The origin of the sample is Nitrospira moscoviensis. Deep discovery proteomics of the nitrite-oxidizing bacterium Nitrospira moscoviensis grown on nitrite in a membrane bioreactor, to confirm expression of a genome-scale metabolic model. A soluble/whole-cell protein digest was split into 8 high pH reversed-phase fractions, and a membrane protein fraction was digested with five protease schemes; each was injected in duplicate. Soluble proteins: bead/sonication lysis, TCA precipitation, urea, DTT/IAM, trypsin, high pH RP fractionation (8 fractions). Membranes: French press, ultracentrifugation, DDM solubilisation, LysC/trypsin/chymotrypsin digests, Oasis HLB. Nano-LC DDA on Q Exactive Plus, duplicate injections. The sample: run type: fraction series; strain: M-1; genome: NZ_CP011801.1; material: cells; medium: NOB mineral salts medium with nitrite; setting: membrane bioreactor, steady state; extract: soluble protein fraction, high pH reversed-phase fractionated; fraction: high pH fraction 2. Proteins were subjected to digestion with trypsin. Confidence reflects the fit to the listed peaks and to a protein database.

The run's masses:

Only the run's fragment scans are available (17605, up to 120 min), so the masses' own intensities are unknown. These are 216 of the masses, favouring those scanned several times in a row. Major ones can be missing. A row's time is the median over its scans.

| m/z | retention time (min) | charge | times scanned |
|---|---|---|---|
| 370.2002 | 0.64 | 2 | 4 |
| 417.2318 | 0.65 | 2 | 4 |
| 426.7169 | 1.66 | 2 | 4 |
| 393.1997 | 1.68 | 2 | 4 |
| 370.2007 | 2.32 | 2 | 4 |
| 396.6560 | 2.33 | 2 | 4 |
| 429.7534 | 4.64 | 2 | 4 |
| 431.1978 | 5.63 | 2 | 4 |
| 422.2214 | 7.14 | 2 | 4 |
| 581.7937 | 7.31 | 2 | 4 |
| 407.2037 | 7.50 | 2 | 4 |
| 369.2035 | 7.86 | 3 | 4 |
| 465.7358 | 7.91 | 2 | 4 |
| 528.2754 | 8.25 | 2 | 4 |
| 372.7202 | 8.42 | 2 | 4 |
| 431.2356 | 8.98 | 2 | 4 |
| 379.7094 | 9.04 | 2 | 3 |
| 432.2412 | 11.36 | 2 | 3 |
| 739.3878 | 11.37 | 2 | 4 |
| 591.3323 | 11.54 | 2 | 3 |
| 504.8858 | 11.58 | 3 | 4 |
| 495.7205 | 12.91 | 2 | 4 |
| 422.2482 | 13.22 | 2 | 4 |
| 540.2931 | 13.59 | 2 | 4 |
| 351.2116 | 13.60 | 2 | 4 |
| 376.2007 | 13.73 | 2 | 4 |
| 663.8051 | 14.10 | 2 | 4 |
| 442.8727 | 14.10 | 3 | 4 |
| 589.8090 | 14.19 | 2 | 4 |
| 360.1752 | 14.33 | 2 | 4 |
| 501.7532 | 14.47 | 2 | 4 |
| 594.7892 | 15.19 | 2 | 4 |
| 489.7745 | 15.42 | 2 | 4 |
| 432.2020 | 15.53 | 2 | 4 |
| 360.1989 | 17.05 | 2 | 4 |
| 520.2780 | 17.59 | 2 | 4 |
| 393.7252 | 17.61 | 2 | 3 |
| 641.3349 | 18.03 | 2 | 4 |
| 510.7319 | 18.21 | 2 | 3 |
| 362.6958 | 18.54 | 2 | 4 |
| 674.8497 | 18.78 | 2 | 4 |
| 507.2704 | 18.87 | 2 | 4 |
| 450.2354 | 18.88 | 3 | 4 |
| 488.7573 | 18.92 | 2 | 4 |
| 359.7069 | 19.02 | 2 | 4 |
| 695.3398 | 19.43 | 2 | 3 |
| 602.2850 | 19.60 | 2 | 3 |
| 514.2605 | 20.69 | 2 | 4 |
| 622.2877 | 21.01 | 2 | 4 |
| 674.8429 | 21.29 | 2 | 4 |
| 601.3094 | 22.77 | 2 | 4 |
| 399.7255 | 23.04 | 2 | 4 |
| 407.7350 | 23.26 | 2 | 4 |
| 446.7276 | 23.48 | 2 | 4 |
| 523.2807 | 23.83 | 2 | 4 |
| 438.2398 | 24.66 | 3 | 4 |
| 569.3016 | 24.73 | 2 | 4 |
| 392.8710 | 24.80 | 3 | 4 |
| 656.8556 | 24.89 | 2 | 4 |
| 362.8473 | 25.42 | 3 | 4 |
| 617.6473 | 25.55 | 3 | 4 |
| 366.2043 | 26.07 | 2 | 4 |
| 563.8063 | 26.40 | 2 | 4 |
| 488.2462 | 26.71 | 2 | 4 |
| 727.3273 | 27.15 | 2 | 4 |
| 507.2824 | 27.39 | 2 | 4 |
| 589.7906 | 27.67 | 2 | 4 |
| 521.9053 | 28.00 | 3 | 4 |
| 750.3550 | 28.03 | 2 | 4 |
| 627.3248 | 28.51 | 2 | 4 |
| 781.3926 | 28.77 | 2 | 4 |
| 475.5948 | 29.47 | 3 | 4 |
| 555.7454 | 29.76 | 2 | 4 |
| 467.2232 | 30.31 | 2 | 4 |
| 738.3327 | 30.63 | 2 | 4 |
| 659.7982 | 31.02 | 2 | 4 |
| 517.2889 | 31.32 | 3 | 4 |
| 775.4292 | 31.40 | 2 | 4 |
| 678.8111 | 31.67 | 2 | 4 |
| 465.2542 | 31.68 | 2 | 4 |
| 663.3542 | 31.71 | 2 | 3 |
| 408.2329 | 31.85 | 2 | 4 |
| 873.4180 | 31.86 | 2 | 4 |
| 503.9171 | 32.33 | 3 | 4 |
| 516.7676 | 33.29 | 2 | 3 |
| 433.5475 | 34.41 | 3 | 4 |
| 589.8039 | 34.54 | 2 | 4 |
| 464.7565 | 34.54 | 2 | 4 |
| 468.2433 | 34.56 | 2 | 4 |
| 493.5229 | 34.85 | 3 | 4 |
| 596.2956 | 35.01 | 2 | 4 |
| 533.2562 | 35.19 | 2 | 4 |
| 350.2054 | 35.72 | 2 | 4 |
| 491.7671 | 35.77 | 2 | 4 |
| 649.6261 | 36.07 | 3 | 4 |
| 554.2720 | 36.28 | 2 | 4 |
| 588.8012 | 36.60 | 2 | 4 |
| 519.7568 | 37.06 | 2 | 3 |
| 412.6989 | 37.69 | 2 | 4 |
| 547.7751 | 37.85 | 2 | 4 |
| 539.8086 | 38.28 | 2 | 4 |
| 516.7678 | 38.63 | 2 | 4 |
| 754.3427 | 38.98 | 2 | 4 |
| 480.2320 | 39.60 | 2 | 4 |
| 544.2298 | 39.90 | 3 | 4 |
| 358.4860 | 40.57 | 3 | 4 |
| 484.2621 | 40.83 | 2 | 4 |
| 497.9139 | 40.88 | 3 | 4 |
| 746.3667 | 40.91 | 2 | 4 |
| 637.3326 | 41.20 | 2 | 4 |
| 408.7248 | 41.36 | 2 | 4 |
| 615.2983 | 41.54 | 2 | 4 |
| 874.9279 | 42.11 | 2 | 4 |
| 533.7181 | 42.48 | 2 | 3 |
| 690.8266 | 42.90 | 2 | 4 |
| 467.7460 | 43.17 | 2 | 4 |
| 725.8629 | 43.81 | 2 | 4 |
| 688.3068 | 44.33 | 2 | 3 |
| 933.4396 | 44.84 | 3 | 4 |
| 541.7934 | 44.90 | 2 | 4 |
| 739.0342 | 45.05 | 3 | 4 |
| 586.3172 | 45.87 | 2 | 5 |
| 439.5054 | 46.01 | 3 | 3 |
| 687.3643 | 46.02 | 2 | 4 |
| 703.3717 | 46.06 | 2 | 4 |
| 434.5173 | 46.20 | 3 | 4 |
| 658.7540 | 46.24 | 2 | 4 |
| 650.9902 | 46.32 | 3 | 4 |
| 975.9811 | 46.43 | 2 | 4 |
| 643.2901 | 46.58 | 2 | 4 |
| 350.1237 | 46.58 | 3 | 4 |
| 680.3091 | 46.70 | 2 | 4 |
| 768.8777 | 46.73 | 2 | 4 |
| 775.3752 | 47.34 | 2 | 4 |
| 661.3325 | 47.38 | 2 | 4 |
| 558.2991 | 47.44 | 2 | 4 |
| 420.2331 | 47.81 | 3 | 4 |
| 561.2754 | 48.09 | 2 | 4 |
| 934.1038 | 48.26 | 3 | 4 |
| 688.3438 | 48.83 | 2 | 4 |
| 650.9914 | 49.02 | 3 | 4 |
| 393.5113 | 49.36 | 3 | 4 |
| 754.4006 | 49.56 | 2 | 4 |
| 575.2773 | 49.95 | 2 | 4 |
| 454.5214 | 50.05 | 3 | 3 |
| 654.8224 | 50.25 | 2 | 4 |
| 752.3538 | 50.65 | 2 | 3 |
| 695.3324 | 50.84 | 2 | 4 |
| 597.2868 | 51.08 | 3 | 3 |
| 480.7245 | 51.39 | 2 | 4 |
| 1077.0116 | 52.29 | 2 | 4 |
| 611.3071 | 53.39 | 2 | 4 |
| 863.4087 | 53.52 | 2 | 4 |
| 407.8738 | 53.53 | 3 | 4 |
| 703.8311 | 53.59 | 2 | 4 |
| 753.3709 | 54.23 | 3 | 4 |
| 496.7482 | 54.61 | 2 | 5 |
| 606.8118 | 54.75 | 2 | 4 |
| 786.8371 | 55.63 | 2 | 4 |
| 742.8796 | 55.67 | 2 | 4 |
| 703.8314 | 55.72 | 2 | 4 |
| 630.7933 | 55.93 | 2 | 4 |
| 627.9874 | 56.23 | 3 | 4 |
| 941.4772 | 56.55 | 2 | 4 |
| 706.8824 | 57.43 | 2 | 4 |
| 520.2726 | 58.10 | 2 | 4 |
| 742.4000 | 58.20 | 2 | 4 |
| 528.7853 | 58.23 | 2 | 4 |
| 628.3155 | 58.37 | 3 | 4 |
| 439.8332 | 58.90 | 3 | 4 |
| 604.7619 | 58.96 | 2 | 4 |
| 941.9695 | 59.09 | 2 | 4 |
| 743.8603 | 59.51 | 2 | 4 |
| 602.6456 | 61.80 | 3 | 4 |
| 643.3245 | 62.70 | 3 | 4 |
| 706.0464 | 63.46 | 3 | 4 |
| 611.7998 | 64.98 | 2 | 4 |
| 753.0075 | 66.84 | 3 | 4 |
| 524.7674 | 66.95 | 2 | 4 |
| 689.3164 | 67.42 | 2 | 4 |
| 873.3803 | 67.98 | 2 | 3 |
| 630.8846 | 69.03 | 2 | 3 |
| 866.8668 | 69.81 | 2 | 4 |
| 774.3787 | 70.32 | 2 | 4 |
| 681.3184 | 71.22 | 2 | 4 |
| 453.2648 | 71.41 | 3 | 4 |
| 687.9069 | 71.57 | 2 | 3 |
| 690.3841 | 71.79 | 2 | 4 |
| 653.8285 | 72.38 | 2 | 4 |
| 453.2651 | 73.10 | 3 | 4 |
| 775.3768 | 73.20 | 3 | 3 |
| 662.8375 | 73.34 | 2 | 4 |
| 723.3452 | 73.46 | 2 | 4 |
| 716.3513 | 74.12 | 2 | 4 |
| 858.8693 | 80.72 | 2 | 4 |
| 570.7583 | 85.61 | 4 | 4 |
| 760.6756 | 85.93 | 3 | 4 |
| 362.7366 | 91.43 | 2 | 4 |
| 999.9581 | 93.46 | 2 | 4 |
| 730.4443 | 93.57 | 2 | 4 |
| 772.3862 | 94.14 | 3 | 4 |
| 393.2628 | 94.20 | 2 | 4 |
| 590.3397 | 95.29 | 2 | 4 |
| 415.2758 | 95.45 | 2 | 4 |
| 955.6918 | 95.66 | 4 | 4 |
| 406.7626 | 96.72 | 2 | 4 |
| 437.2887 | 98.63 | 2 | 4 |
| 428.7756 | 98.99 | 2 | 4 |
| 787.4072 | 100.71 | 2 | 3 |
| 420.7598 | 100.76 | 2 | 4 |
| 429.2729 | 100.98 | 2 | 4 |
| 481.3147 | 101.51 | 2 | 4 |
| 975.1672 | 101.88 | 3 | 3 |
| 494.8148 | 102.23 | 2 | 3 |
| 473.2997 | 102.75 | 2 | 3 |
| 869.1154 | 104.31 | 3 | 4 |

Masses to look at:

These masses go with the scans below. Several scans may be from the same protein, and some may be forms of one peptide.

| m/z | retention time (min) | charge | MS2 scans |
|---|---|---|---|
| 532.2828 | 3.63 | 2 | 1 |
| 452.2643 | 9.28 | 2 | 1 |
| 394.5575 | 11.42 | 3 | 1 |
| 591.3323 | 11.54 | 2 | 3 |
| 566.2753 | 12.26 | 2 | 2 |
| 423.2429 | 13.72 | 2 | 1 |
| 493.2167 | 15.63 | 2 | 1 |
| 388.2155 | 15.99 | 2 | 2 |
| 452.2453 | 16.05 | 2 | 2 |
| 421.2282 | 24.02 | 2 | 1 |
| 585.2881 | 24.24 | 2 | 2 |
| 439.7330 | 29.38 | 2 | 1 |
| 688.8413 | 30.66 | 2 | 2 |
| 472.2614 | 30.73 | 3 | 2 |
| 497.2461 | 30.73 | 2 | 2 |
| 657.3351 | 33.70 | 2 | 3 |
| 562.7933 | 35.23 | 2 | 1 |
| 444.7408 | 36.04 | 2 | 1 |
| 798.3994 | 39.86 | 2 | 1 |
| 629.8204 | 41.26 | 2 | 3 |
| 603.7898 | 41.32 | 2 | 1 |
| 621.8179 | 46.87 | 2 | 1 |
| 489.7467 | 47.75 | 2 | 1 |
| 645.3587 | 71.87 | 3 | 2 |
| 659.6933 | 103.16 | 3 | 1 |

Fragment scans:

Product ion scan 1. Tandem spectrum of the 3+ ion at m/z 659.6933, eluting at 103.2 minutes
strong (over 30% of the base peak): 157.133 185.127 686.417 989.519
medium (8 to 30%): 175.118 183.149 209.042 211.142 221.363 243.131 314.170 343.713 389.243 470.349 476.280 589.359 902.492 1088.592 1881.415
Interpreted peaks:
y1 +R	175.118
y3 +LT	389.243
y4 +S	476.280
y5 +L	589.359
y6 +P	686.417
y6++	343.713
y8 +SE	902.492
y9 +S	989.519
y10 +V	1088.592
b2 +AI	185.127
a2	157.133
internal-PL-CO	183.149
internal-PL	211.142
internal-LE	243.131
internal-LEA	314.170
Possible sequences:
#1 AILEAMLFVSSEPLSLTR [98%]
Source protein: Segregation and condensation protein B (scpB, A0A0K2G9Y9)

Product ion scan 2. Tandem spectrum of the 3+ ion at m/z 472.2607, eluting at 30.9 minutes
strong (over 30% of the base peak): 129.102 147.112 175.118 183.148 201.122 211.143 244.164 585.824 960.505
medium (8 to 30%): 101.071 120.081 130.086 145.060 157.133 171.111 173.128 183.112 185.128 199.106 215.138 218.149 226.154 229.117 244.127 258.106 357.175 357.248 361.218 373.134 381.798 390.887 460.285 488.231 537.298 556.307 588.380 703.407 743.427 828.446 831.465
Interpreted peaks:
y1 +R	175.118
y3 +SV	361.218
y4 +V	460.285
y5 +K	588.380
y6 +D	703.407
y7 +Q	831.465
y8 +E	960.505
y9++ +I	537.298
y10++ +P	585.824
y10+++	390.887
b2 +SG	145.060
b3 +V	244.127
internal-EQD	373.134
imm Q	101.071
Possible sequences:
#1 SGVPIEQDKVSVR as its M+1 isotope [99%]
Source protein: Arginine biosynthesis bifunctional protein ArgJ (argJ, A0A0K2GBD1)

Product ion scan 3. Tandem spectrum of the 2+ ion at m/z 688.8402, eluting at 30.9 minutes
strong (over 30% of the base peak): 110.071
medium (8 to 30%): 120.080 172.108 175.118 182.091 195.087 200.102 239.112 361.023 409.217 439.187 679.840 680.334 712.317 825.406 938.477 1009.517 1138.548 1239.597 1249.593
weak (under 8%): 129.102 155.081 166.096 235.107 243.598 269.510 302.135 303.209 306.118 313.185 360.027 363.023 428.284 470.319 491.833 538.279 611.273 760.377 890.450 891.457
Interpreted peaks:
y1 +R	175.118
y3 +YA	409.217
y5 +SD	611.273
y6 +T	712.317
y7 +I	825.406
y8 +I	938.477
y9 +A	1009.517
y10 +E	1138.548
y11 +T	1239.597
b2 +HT	239.112
b4 +EA	439.187
precursor-H2O++	679.840
precursor-NH3++	680.334
internal-YA	235.107
imm H	110.071
Possible sequences:
#1 HTEAIITSDYAR [99%]
Source protein: Gamma-glutamyl phosphate reductase (proA, A0A0K2GFW8)

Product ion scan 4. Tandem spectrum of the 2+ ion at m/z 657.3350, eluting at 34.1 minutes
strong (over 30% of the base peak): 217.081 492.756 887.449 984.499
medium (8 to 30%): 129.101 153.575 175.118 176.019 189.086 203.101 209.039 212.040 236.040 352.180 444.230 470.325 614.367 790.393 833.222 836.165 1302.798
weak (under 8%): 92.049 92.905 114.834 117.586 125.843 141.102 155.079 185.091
Interpreted peaks:
y1 +R	175.118
y8	790.393
y9 +P	887.449
y9++	444.230
y10 +P	984.499
y10++	492.756
b2 +SE	217.081
a2	189.086
internal-PS	185.091
Possible sequences:
#1 SELPPSEGSAAIR [90%]
Source protein: AAA+ ATPase domain-containing protein (NITMOv2_2237, A0A0K2GCH9)

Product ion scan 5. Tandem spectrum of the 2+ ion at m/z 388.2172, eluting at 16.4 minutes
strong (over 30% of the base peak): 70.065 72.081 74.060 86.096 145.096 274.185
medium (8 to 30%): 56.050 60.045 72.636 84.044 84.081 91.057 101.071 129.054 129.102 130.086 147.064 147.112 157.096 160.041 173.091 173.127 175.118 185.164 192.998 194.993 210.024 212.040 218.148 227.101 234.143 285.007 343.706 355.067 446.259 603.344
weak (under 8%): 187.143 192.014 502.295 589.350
Interpreted peaks:
y1 +R	175.118
y2 +V	274.185
y4 +LD	502.295
y5 +T	603.344
b2 +TA	173.091
a1	74.060
a2	145.096
imm V	72.081
imm L/I	86.096
Possible sequences:
#1 TATLDVR [95%]
Source protein: Uncharacterized protein (NITMOv2_2395, A0A0K2GCX7)

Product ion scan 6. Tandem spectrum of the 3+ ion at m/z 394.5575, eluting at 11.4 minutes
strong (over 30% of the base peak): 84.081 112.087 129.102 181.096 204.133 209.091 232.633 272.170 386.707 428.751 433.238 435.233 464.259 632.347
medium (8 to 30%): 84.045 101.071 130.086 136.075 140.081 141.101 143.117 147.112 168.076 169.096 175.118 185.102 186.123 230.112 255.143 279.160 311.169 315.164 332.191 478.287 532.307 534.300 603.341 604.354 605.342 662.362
Interpreted peaks:
y1 +K	147.112
y2 +G	204.133
y3 +Q	332.191
y4 +T	433.238
y5 +V	532.307
y6 +A	603.341
y8++ +RP	428.751
y9++ +V	478.287
y1-H2O	129.102
y1-NH3	130.086
y2-H2O	186.123
y3-NH3	315.164
b2-H2O	209.091
b4-H2O	464.259
b4-H2O++	232.633
b6-H2O	632.347
internal-PA-CO	141.101
internal-PA	169.096
internal-TQ	230.112
imm E-H2O	84.045
imm K-NH3	84.081
imm Q	101.071
imm R-NH3	112.087
Possible sequences:
#1 EPVRPAVTQGK [99%]
Source protein: Acetolactate synthase small subunit (ilvH, A0A0K2G8V2)

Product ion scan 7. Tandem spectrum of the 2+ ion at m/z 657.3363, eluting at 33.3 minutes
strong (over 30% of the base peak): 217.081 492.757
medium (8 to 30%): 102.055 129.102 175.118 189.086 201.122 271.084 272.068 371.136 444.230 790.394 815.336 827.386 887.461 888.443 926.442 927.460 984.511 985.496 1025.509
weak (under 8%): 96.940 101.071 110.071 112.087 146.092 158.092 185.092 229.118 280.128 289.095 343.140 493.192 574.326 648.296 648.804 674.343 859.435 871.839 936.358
Same precursor as scan 4. Recurring here: scan 4's b2, y1, y8, y9, y9++, y10 and y10++.
Interpreted peaks:
y1 +R	175.118
y6	574.326
y8 +SE	790.394
y9 +P	887.461
y9++	444.230
y10 +P	984.511
y10++	492.757
b2 +SE	217.081
y1-NH3	158.092
a2	189.086
internal-PS	185.092
imm E	102.055
imm R-NH3	112.087
Possible sequences:
#1 SELPPSEGSAAIR [99%]
Source protein: AAA+ ATPase domain-containing protein (NITMOv2_2237, A0A0K2GCH9)

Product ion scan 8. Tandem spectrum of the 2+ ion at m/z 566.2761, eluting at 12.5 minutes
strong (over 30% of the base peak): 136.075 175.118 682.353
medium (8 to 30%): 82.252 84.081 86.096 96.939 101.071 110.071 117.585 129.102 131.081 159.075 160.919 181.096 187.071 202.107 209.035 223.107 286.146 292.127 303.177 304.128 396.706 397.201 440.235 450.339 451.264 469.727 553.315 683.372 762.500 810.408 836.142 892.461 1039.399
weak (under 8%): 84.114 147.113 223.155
Interpreted peaks:
y1 +R	175.118
y2 +Q	303.177
y3 +H	440.235
y4 +L	553.315
y5 +E	682.353
y6 +Q	810.408
b2 +AS	159.075
y2-NH3	286.146
y6-H2O++	396.706
y6-NH3++	397.201
b3-H2O	304.128
a2	131.081
internal-YQ	292.127
imm L/I	86.096
imm Q	101.071
imm H	110.071
imm Y	136.075
Possible sequences:
#1 ASYQELHQR [99%]
Source protein: Uncharacterized protein (NITMOv2_4420, A0A0K2GIM0)

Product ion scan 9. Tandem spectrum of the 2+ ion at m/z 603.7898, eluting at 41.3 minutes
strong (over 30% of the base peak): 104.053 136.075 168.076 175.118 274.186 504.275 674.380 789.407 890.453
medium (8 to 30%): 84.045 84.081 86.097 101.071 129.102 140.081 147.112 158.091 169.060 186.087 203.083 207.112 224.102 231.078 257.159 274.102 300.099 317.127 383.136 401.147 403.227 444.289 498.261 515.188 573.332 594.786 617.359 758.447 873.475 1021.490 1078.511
Interpreted peaks:
y1 +R	175.118
y2 +V	274.186
y3 +E	403.227
y4 +T	504.275
y5 +L	617.359
y6 +G	674.380
y7 +D	789.407
y8 +T	890.453
y9 +M	1021.490
y10 +G	1078.511
b2 +QG	186.087
b3 +M	317.127
y2-NH3	257.159
b2-H2O	168.076
b2-NH3	169.060
b3-NH3	300.099
b4-NH3	401.147
b5-H2O	515.188
a1	101.071
a2	158.091
precursor-H2O++	594.786
internal-TDG	274.102
imm E-H2O	84.045
imm L/I	86.097
imm M	104.053
Possible sequences:
#1 QGMTDGLTEVR [99%]
Source protein: Uncharacterized protein (NITMOv2_4420, A0A0K2GIM0)

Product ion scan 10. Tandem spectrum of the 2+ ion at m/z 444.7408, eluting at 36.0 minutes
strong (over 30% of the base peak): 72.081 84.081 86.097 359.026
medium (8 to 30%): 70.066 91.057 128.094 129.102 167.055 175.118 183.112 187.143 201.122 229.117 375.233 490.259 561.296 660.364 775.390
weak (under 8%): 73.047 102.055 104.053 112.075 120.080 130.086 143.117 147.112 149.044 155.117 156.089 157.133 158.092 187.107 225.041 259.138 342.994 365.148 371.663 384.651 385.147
Interpreted peaks:
y1 +R	175.118
y3 +VT	375.233
y4 +D	490.259
y5 +A	561.296
y6 +V	660.364
y7 +D	775.390
b2 +LD	229.117
y1-NH3	158.092
y2-NH3	259.138
a2	201.122
imm V	72.081
imm L/I	86.097
Possible sequences:
#1 LDVADVTR [99%]
Source protein: Sulfatase-modifying factor enzyme-like domain-containing protein (NITMOv2_4541, A0A0K2GJ04)

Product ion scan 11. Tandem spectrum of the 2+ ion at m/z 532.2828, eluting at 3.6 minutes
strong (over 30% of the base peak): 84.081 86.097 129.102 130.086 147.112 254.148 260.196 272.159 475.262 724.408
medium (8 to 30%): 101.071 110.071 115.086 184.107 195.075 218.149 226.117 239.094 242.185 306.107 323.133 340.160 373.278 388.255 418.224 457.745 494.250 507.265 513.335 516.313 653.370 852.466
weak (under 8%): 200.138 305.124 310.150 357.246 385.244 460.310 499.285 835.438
Interpreted peaks:
y1 +K	147.112
y2 +A	218.149
y4 +GL	388.255
y5 +Q	516.313
y6 +H	653.370
y7 +A	724.408
y8 +Q	852.466
y9++ +P	475.262
b3 +NPQ	340.160
y1-H2O	129.102
y1-NH3	130.086
y2-H2O	200.138
y5-NH3	499.285
y8-NH3	835.438
y8-NH3++	418.224
b2-NH3	195.075
b3-NH3	323.133
a2	184.107
internal-PQ	226.117
imm K-NH3	84.081
imm L/I	86.097
imm Q	101.071
imm H	110.071
Possible sequences:
#1 NPQAHQGLAK [99%]
Source protein: Uncharacterized protein (NITMOv2_1002, A0A0K2G9A6)

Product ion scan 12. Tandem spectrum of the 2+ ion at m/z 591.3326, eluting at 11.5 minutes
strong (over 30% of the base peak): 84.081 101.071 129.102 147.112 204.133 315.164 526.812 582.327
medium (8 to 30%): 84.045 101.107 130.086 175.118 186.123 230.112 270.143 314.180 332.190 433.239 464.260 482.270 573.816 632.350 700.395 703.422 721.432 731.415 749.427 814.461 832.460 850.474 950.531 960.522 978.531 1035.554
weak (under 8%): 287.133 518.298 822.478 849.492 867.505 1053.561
Same neutral mass as scan 6, in a different charge state and at about the same time. The peaks in common include that scan's y1, y2, y3 and y4.
Interpreted peaks:
y1 +K	147.112
y2 +G	204.133
y3 +Q	332.190
y4 +T	433.239
y7 +PAV	700.395
y10++ +PVR	526.812
b4	482.270
b7 +PAV	749.427
b8 +T	850.474
b9 +Q	978.531
b10 +G	1035.554
y1-H2O	129.102
y1-NH3	130.086
y2-H2O	186.123
y3-H2O	314.180
y3-NH3	315.164
y10-NH3++	518.298
b4-H2O	464.260
b6-H2O	632.350
b7-H2O	731.415
b8-H2O	832.460
b9-H2O	960.522
a7	721.432
a8	822.478
a9	950.531
precursor-H2O++	582.327
internal-TQ	230.112
internal-TQG	287.133
imm E-H2O	84.045
imm K-NH3	84.081
imm Q	101.071
imm K	101.107
Possible sequences:
#1 EPVRPAVTQGK [99%]
Source protein: Acetolactate synthase small subunit (ilvH, A0A0K2G8V2)

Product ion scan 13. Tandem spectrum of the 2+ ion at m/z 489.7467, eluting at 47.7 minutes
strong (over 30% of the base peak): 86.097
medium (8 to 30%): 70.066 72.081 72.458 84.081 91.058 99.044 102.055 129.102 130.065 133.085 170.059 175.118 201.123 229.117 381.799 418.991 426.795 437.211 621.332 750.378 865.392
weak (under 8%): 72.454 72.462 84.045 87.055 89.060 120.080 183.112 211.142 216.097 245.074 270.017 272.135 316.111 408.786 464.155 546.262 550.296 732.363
Interpreted peaks:
y1 +R	175.118
y3 +FD	437.211
y4 +L	550.296
y5 +A	621.332
y6 +E	750.378
y7 +D	865.392
b2 +ID	229.117
y2-H2O	272.135
y6-H2O	732.363
a2	201.123
internal-DE	245.074
internal-DEA	316.111
imm E-H2O	84.045
imm L/I	86.097
imm E	102.055
imm F	120.080
Possible sequences:
#1 IDEALFDR [99%]
Source protein: Isoprenyl transferase (ispU, A0A0K2GA60)

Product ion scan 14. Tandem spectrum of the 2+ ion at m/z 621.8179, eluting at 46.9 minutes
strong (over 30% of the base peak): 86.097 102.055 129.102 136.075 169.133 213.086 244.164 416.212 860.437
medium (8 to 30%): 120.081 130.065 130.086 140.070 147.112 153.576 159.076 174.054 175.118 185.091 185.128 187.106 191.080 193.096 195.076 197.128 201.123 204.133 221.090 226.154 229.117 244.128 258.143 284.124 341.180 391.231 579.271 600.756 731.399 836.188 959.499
Interpreted peaks:
y1 +R	175.118
y7	731.399
y8 +E	860.437
y9 +V	959.499
b3 +GEP	284.124
a2	159.076
imm E	102.055
Possible sequences:
#1 GEPVEEVVSAAR [90%]
Source protein: Deoxyribodipyrimidine photo-lyase (phrA, A0A0K2G6U9)

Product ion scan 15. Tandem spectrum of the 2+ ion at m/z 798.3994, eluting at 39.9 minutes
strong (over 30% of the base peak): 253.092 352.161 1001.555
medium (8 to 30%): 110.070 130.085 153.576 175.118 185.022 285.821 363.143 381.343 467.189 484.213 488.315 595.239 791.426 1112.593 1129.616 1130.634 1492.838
Interpreted peaks:
y1 +R	175.118
y4 +VLT	488.315
y7 +SSE	791.426
y9 +PL	1001.555
y10 +Q	1129.616
b3 +VDH	352.161
b4 +D	467.189
b5 +Q	595.239
y10-NH3	1112.593
internal-DH	253.092
imm H	110.070
Possible sequences:
#1 VDHDQPLSSEVLTR [90%]
Source protein: Putative Deoxyhypusine synthase (NITMOv2_4302, A0A0K2GII3)

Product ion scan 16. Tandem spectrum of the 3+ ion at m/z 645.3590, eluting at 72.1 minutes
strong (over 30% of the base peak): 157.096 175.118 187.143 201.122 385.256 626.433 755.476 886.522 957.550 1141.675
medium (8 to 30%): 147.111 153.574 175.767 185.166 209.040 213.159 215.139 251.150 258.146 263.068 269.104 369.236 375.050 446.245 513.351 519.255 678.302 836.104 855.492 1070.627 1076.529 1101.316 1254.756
Interpreted peaks:
y1 +R	175.118
y3 +PL	385.256
y4 +K	513.351
y5 +L	626.433
y6 +E	755.476
y7 +M	886.522
y8 +A	957.550
y9 +L	1070.627
y10 +A	1141.675
y11 +L	1254.756
y6-H2O++	369.236
a2	157.096
internal-HL	251.150
internal-MH	269.104
Possible sequences:
#1 SPQVMHLALAMELKPLR [99%]
Source protein: PIN domain-containing protein (NITMOv2_3173, A0A0K2GG26)

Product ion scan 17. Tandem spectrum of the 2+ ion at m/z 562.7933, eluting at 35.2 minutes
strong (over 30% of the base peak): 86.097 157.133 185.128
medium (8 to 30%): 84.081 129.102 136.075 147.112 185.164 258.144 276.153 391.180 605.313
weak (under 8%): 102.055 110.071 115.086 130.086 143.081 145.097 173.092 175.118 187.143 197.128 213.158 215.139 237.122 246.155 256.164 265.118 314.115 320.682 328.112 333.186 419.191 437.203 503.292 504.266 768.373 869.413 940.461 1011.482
Interpreted peaks:
y1 +K	147.112
y2 +E	276.153
y3 +D	391.180
y4 +I	504.266
y5 +T	605.313
y6 +Y	768.373
y7 +T	869.413
y8 +A	940.461
b2 +LA	185.128
b3 +A	256.164
y1-H2O	129.102
y1-NH3	130.086
y2-H2O	258.144
a2	157.133
internal-AA-CO	115.086
internal-AA	143.081
internal-AT-CO	145.097
internal-AT	173.092
internal-TI-CO	187.143
internal-TI-H2O	197.128
internal-TI	215.139
internal-TY-CO	237.122
internal-TY	265.118
internal-ATYT	437.203
imm K-NH3	84.081
imm L/I	86.097
imm E	102.055
imm Y	136.075
Possible sequences:
#1 LAATYTIDEK [99%]
Source protein: Uncharacterized protein (NITMOv2_1002, A0A0K2G9A6)

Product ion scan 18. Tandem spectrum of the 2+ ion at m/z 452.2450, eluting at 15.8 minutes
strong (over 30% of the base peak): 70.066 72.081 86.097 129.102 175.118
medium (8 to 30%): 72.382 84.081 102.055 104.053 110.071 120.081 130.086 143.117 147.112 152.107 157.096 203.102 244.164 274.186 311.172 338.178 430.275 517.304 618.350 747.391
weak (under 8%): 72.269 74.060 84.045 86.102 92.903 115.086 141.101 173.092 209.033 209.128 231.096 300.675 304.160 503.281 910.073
Interpreted peaks:
y1 +R	175.118
y2 +V	274.186
y4 +GV	430.275
y5 +S	517.304
y6 +T	618.350
y7 +E	747.391
b2 +GV	157.096
y6-H2O++	300.675
a2	129.102
imm V	72.081
imm T	74.060
imm E-H2O	84.045
imm E	102.055
Possible sequences:
#1 GVETSGVVR [99%]
Source protein: Segregation and condensation protein B (scpB, A0A0K2G9Y9)

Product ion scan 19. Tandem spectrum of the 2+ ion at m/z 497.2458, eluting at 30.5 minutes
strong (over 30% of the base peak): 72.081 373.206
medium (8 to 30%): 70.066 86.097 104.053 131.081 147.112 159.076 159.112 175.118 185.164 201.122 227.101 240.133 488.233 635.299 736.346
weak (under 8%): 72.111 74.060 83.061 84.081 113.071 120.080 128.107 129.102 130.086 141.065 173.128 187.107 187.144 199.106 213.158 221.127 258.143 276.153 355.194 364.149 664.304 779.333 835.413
Interpreted peaks:
y1 +K	147.112
y2 +E	276.153
y3 +P	373.206
y4 +D	488.233
y5 +F	635.299
y6 +T	736.346
y7 +V	835.413
b2 +AS	159.076
b3 +V	258.143
y1-H2O	129.102
y1-NH3	130.086
y3-H2O	355.194
b2-H2O	141.065
b3-H2O	240.133
a2	131.081
internal-SV-CO	159.112
internal-VT-CO	173.128
internal-SV	187.107
internal-PE-CO	199.106
internal-VT	201.122
internal-PE	227.101
internal-TFD	364.149
imm P	70.066
imm V	72.081
imm T	74.060
imm K-NH3	84.081
imm F	120.080
Possible sequences:
#1 ASVTFDPEK [99%]
Source protein: Mercuric transport protein periplasmic component (merP, A0A0K2GAJ4)

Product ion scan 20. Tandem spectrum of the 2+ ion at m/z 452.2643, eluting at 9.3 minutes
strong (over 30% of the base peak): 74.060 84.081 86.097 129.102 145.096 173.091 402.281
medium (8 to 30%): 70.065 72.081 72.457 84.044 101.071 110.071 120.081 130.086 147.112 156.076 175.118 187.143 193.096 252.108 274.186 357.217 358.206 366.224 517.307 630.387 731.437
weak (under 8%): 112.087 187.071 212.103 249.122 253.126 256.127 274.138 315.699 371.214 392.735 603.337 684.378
Compared with scan 5, this peptide measures about 128.09 Da heavier. Shared peaks include that scan's b2. Moved by the same mass: that scan's y2 to 402.281 (y3 here), y4 to 630.387 (y5 here), y5 to 731.437 (y6 here).
Interpreted peaks:
y1 +K	147.112
y3 +VR	402.281
y4 +D	517.307
y5 +L	630.387
y5++	315.699
y6 +T	731.437
y6++	366.224
b2 +TA	173.091
b3 +T	274.138
y1-H2O	129.102
y1-NH3	130.086
y6-H2O++	357.217
y7-H2O++	392.735
b3-H2O	256.127
a1	74.060
a2	145.096
imm V	72.081
imm K-NH3	84.081
imm L/I	86.097
imm R-NH3	112.087
Possible sequences:
#1 TATLDVRK [99%]
Source protein: Uncharacterized protein (NITMOv2_2395, A0A0K2GCX7)

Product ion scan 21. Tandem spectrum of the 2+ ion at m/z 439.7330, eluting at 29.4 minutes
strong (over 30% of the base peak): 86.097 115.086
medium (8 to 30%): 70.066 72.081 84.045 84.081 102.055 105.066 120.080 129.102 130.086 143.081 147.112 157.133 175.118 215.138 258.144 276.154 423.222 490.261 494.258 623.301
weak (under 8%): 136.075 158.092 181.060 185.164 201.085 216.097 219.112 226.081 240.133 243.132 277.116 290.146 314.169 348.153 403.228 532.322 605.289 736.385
Interpreted peaks:
y1 +K	147.112
y2 +E	276.154
y3 +F	423.222
y4 +A	494.258
y5 +E	623.301
y6 +I	736.385
b2 +AA	143.081
y1-H2O	129.102
y1-NH3	130.086
y2-H2O	258.144
y5-H2O	605.289
a2	115.086
internal-EA	201.085
internal-IE-CO	215.138
internal-AF	219.112
internal-IE	243.132
internal-FE	277.116
internal-AIE	314.169
internal-EAF	348.153
imm E-H2O	84.045
imm K-NH3	84.081
imm L/I	86.097
imm E	102.055
imm F	120.080
Possible sequences:
#1 AAIEAFEK [99%]
Source protein: Uncharacterized protein (NITMOv2_1002, A0A0K2G9A6)

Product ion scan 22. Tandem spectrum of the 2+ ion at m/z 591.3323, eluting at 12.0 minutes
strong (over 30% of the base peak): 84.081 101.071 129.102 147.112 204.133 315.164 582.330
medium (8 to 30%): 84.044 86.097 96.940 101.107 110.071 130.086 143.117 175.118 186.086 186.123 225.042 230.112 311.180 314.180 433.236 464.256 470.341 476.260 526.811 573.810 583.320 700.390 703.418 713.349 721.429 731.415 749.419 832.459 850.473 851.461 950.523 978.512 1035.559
Same precursor as scan 12 and at about the same time. Shared peaks include that scan's b8, b9, b10, y1, y2, y4, y7 and y10++.
Interpreted peaks:
y1 +K	147.112
y2 +G	204.133
y4 +TQ	433.236
y7 +PAV	700.390
y10++ +PVR	526.811
b7	749.419
b8 +T	850.473
b9 +Q	978.512
b10 +G	1035.559
y1-H2O	129.102
y1-NH3	130.086
y2-H2O	186.123
y3-H2O	314.180
y3-NH3	315.164
b4-H2O	464.256
b7-H2O	731.415
b8-H2O	832.459
a7	721.429
precursor-H2O++	582.330
internal-QG	186.086
internal-TQ	230.112
imm E-H2O	84.044
imm K-NH3	84.081
imm Q	101.071
imm K	101.107
Possible sequences:
#1 EPVRPAVTQGK [99%]
Source protein: Acetolactate synthase small subunit (ilvH, A0A0K2G8V2)

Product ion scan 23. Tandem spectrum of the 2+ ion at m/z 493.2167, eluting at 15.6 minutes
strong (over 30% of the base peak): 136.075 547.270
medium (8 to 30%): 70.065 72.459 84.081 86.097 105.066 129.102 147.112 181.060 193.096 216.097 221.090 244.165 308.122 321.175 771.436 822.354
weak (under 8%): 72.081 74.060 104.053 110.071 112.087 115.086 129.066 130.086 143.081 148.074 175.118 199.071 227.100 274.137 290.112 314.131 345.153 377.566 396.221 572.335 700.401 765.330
Interpreted peaks:
y1 +K	147.112
y3 +SS	321.175
y5 +PE	547.270
y5++	274.137
y7 +SM	765.330
y8 +G	822.354
b2 +YG	221.090
b3 +S	308.122
y1-H2O	129.102
y1-NH3	130.086
b3-H2O	290.112
a2	193.096
internal-PE	227.100
internal-PES	314.131
imm P	70.065
imm K-NH3	84.081
imm M	104.053
imm Y	136.075
Possible sequences:
#1 YGSMPESSK [99%]
Source protein: Rhodanese domain-containing protein (NITMOv2_1005, A0A0K2GA36)

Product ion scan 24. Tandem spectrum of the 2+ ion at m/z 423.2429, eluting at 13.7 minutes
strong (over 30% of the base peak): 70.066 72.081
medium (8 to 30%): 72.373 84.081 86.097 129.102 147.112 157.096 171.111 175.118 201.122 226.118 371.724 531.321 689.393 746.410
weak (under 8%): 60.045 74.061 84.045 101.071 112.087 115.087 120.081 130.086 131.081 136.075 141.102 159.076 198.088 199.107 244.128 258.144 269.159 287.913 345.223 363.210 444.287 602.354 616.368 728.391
Interpreted peaks:
y1 +R	175.118
y3 +AV	345.223
y4 +V	444.287
y5 +S	531.321
y6 +A	602.354
y7 +S	689.393
y8 +G	746.410
b2 +VG	157.096
b3 +S	244.128
b3-H2O	226.118
a2	129.102
internal-SA-CO	131.081
internal-SA	159.076
internal-VA	171.111
internal-ASV	258.144
imm S	60.045
imm V	72.081
imm R-NH3	112.087
Possible sequences:
#1 VGSASVAVR [99%]
Source protein: Rhodanese domain-containing protein (NITMOv2_1005, A0A0K2GA36)

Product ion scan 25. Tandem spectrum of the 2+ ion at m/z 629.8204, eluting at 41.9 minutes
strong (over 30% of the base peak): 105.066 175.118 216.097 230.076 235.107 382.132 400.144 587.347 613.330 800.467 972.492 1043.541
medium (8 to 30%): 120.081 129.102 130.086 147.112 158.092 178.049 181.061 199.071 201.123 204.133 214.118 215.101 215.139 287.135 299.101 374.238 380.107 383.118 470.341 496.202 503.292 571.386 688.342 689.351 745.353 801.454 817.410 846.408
Interpreted peaks:
y1 +R	175.118
y5	571.386
y8 +GGD	800.467
y10 +GD	972.492
y11 +A	1043.541
b2 +SQ	216.097
b3 +A	287.135
y1-NH3	158.092
b2-NH3	199.071
internal-GDG	230.076
Possible sequences:
#1 SQAGDGGDLAVLR [90%]
Source protein: Putative Deoxyhypusine synthase (NITMOv2_4302, A0A0K2GII3)

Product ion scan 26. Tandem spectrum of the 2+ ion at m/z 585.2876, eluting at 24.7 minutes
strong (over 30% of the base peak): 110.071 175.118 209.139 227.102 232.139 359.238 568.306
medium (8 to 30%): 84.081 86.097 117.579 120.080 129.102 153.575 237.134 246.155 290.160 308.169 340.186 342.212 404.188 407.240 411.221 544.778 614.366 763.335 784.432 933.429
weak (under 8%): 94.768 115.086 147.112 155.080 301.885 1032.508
Interpreted peaks:
y1 +R	175.118
y2 +G	232.139
y4 +GN[+0.9840]	404.188
y7 +IMD	763.335
y9 +AV	933.429
y10 +V	1032.508
b2 +HV	237.134
b3 +A	308.169
b4 +V	407.240
b3-H2O	290.160
a2	209.139
imm L/I	86.097
imm H	110.071
Possible sequences:
#1 HVAVIMDGN[+0.9840]GR [99%]
Source protein: Isoprenyl transferase (ispU, A0A0K2GA60)

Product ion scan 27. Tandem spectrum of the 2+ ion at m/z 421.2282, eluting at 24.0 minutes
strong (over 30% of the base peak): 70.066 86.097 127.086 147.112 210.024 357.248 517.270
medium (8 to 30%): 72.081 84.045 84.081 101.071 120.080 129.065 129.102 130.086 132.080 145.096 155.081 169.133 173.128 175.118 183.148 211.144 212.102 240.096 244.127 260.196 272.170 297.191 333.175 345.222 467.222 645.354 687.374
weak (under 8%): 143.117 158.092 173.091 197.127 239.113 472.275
Interpreted peaks:
y1 +R	175.118
y3 +VA	345.222
y5 +GD	517.270
y7 +GI	687.374
b2 +GP	155.081
b3 +G	212.102
y1-NH3	158.092
a2	127.086
imm P	70.066
imm V	72.081
imm L/I	86.097
Possible sequences:
#1 GPGIGDVAR [99%]
Source protein: Putative anti-sigma regulatory factor, serine/threonine protein kinase (NITMOv2_2684, A0A0K2GDR4)

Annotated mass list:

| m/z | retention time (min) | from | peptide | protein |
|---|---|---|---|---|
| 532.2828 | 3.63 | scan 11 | NPQAHQGLAK | Uncharacterized protein (A0A0K2G9A6) |
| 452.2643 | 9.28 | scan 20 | TATLDVRK | Uncharacterized protein (A0A0K2GCX7) |
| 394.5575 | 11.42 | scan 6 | EPVRPAVTQGK | ilvH |
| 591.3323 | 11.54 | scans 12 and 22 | EPVRPAVTQGK | ilvH |
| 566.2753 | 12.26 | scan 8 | ASYQELHQR | Uncharacterized protein (A0A0K2GIM0) |
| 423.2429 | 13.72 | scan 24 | VGSASVAVR | Rhodanese domain-containing protein (A0A0K2GA36) |
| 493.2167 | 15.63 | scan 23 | YGSMPESSK | Rhodanese domain-containing protein (A0A0K2GA36) |
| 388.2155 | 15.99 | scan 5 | TATLDVR | Uncharacterized protein (A0A0K2GCX7) |
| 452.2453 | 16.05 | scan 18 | GVETSGVVR | scpB |
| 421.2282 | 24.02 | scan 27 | GPGIGDVAR | Putative anti-sigma regulatory factor, serine/threonine protein kinase (A0A0K2GDR4) |
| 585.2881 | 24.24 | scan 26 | HVAVIMDGN[+0.9840]GR | ispU |
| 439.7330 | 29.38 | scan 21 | AAIEAFEK | Uncharacterized protein (A0A0K2G9A6) |
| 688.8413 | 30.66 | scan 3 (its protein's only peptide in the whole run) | HTEAIITSDYAR | proA (rests on one peptide) |
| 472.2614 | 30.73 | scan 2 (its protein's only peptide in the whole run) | SGVPIEQDKVSVR as its M+1 isotope | argJ (rests on one peptide) |
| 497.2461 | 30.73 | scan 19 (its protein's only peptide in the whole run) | ASVTFDPEK | merP (rests on one peptide) |
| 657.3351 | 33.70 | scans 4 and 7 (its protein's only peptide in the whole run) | SELPPSEGSAAIR | AAA+ ATPase domain-containing protein (A0A0K2GCH9) (rests on one peptide) |
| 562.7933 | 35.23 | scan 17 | LAATYTIDEK | Uncharacterized protein (A0A0K2G9A6) |
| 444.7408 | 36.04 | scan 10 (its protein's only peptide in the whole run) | LDVADVTR | Sulfatase-modifying factor enzyme-like domain-containing protein (A0A0K2GJ04) (rests on one peptide) |
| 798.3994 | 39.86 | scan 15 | VDHDQPLSSEVLTR | Putative Deoxyhypusine synthase (A0A0K2GII3) |
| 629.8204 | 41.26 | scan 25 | SQAGDGGDLAVLR | Putative Deoxyhypusine synthase (A0A0K2GII3) |
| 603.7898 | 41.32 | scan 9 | QGMTDGLTEVR | Uncharacterized protein (A0A0K2GIM0) |
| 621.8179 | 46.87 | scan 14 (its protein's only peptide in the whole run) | GEPVEEVVSAAR | phrA (rests on one peptide) |
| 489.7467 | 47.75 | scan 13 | IDEALFDR | ispU |
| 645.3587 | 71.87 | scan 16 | SPQVMHLALAMELKPLR | PIN domain-containing protein (A0A0K2GG26) |
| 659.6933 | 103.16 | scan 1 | AILEAMLFVSSEPLSLTR | scpB |

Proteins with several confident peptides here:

- Scans 1 and 18: 2 peptides of Segregation and condensation protein B (scpB, A0A0K2G9Y9). These scans cover residues 53-70 and 161-169 of its 283 residues.
- Scans 5 and 20: 2 peptides of Uncharacterized protein (NITMOv2_2395, A0A0K2GCX7). These scans cover residues 65-72 of its 125 residues.
- Scans 8 and 9: 2 peptides of Uncharacterized protein (NITMOv2_4420, A0A0K2GIM0). These scans cover residues 44-54 and 234-242 of its 250 residues.
- Scans 11, 17 and 21: 3 peptides of Uncharacterized protein (NITMOv2_1002, A0A0K2G9A6). These scans cover residues 46-53, 166-175 and 447-456 of its 526 residues.
- Scans 13 and 26: 2 peptides of Isoprenyl transferase (ispU, A0A0K2GA60). These scans cover residues 29-39 and 181-188 of its 261 residues.
- Scans 15 and 25: 2 peptides of Putative Deoxyhypusine synthase (NITMOv2_4302, A0A0K2GII3). These scans cover residues 155-168 and 222-234 of its 368 residues.
- Scans 23 and 24: 2 peptides of Rhodanese domain-containing protein (NITMOv2_1005, A0A0K2GA36). These scans cover residues 508-516 and 827-835 of its 933 residues.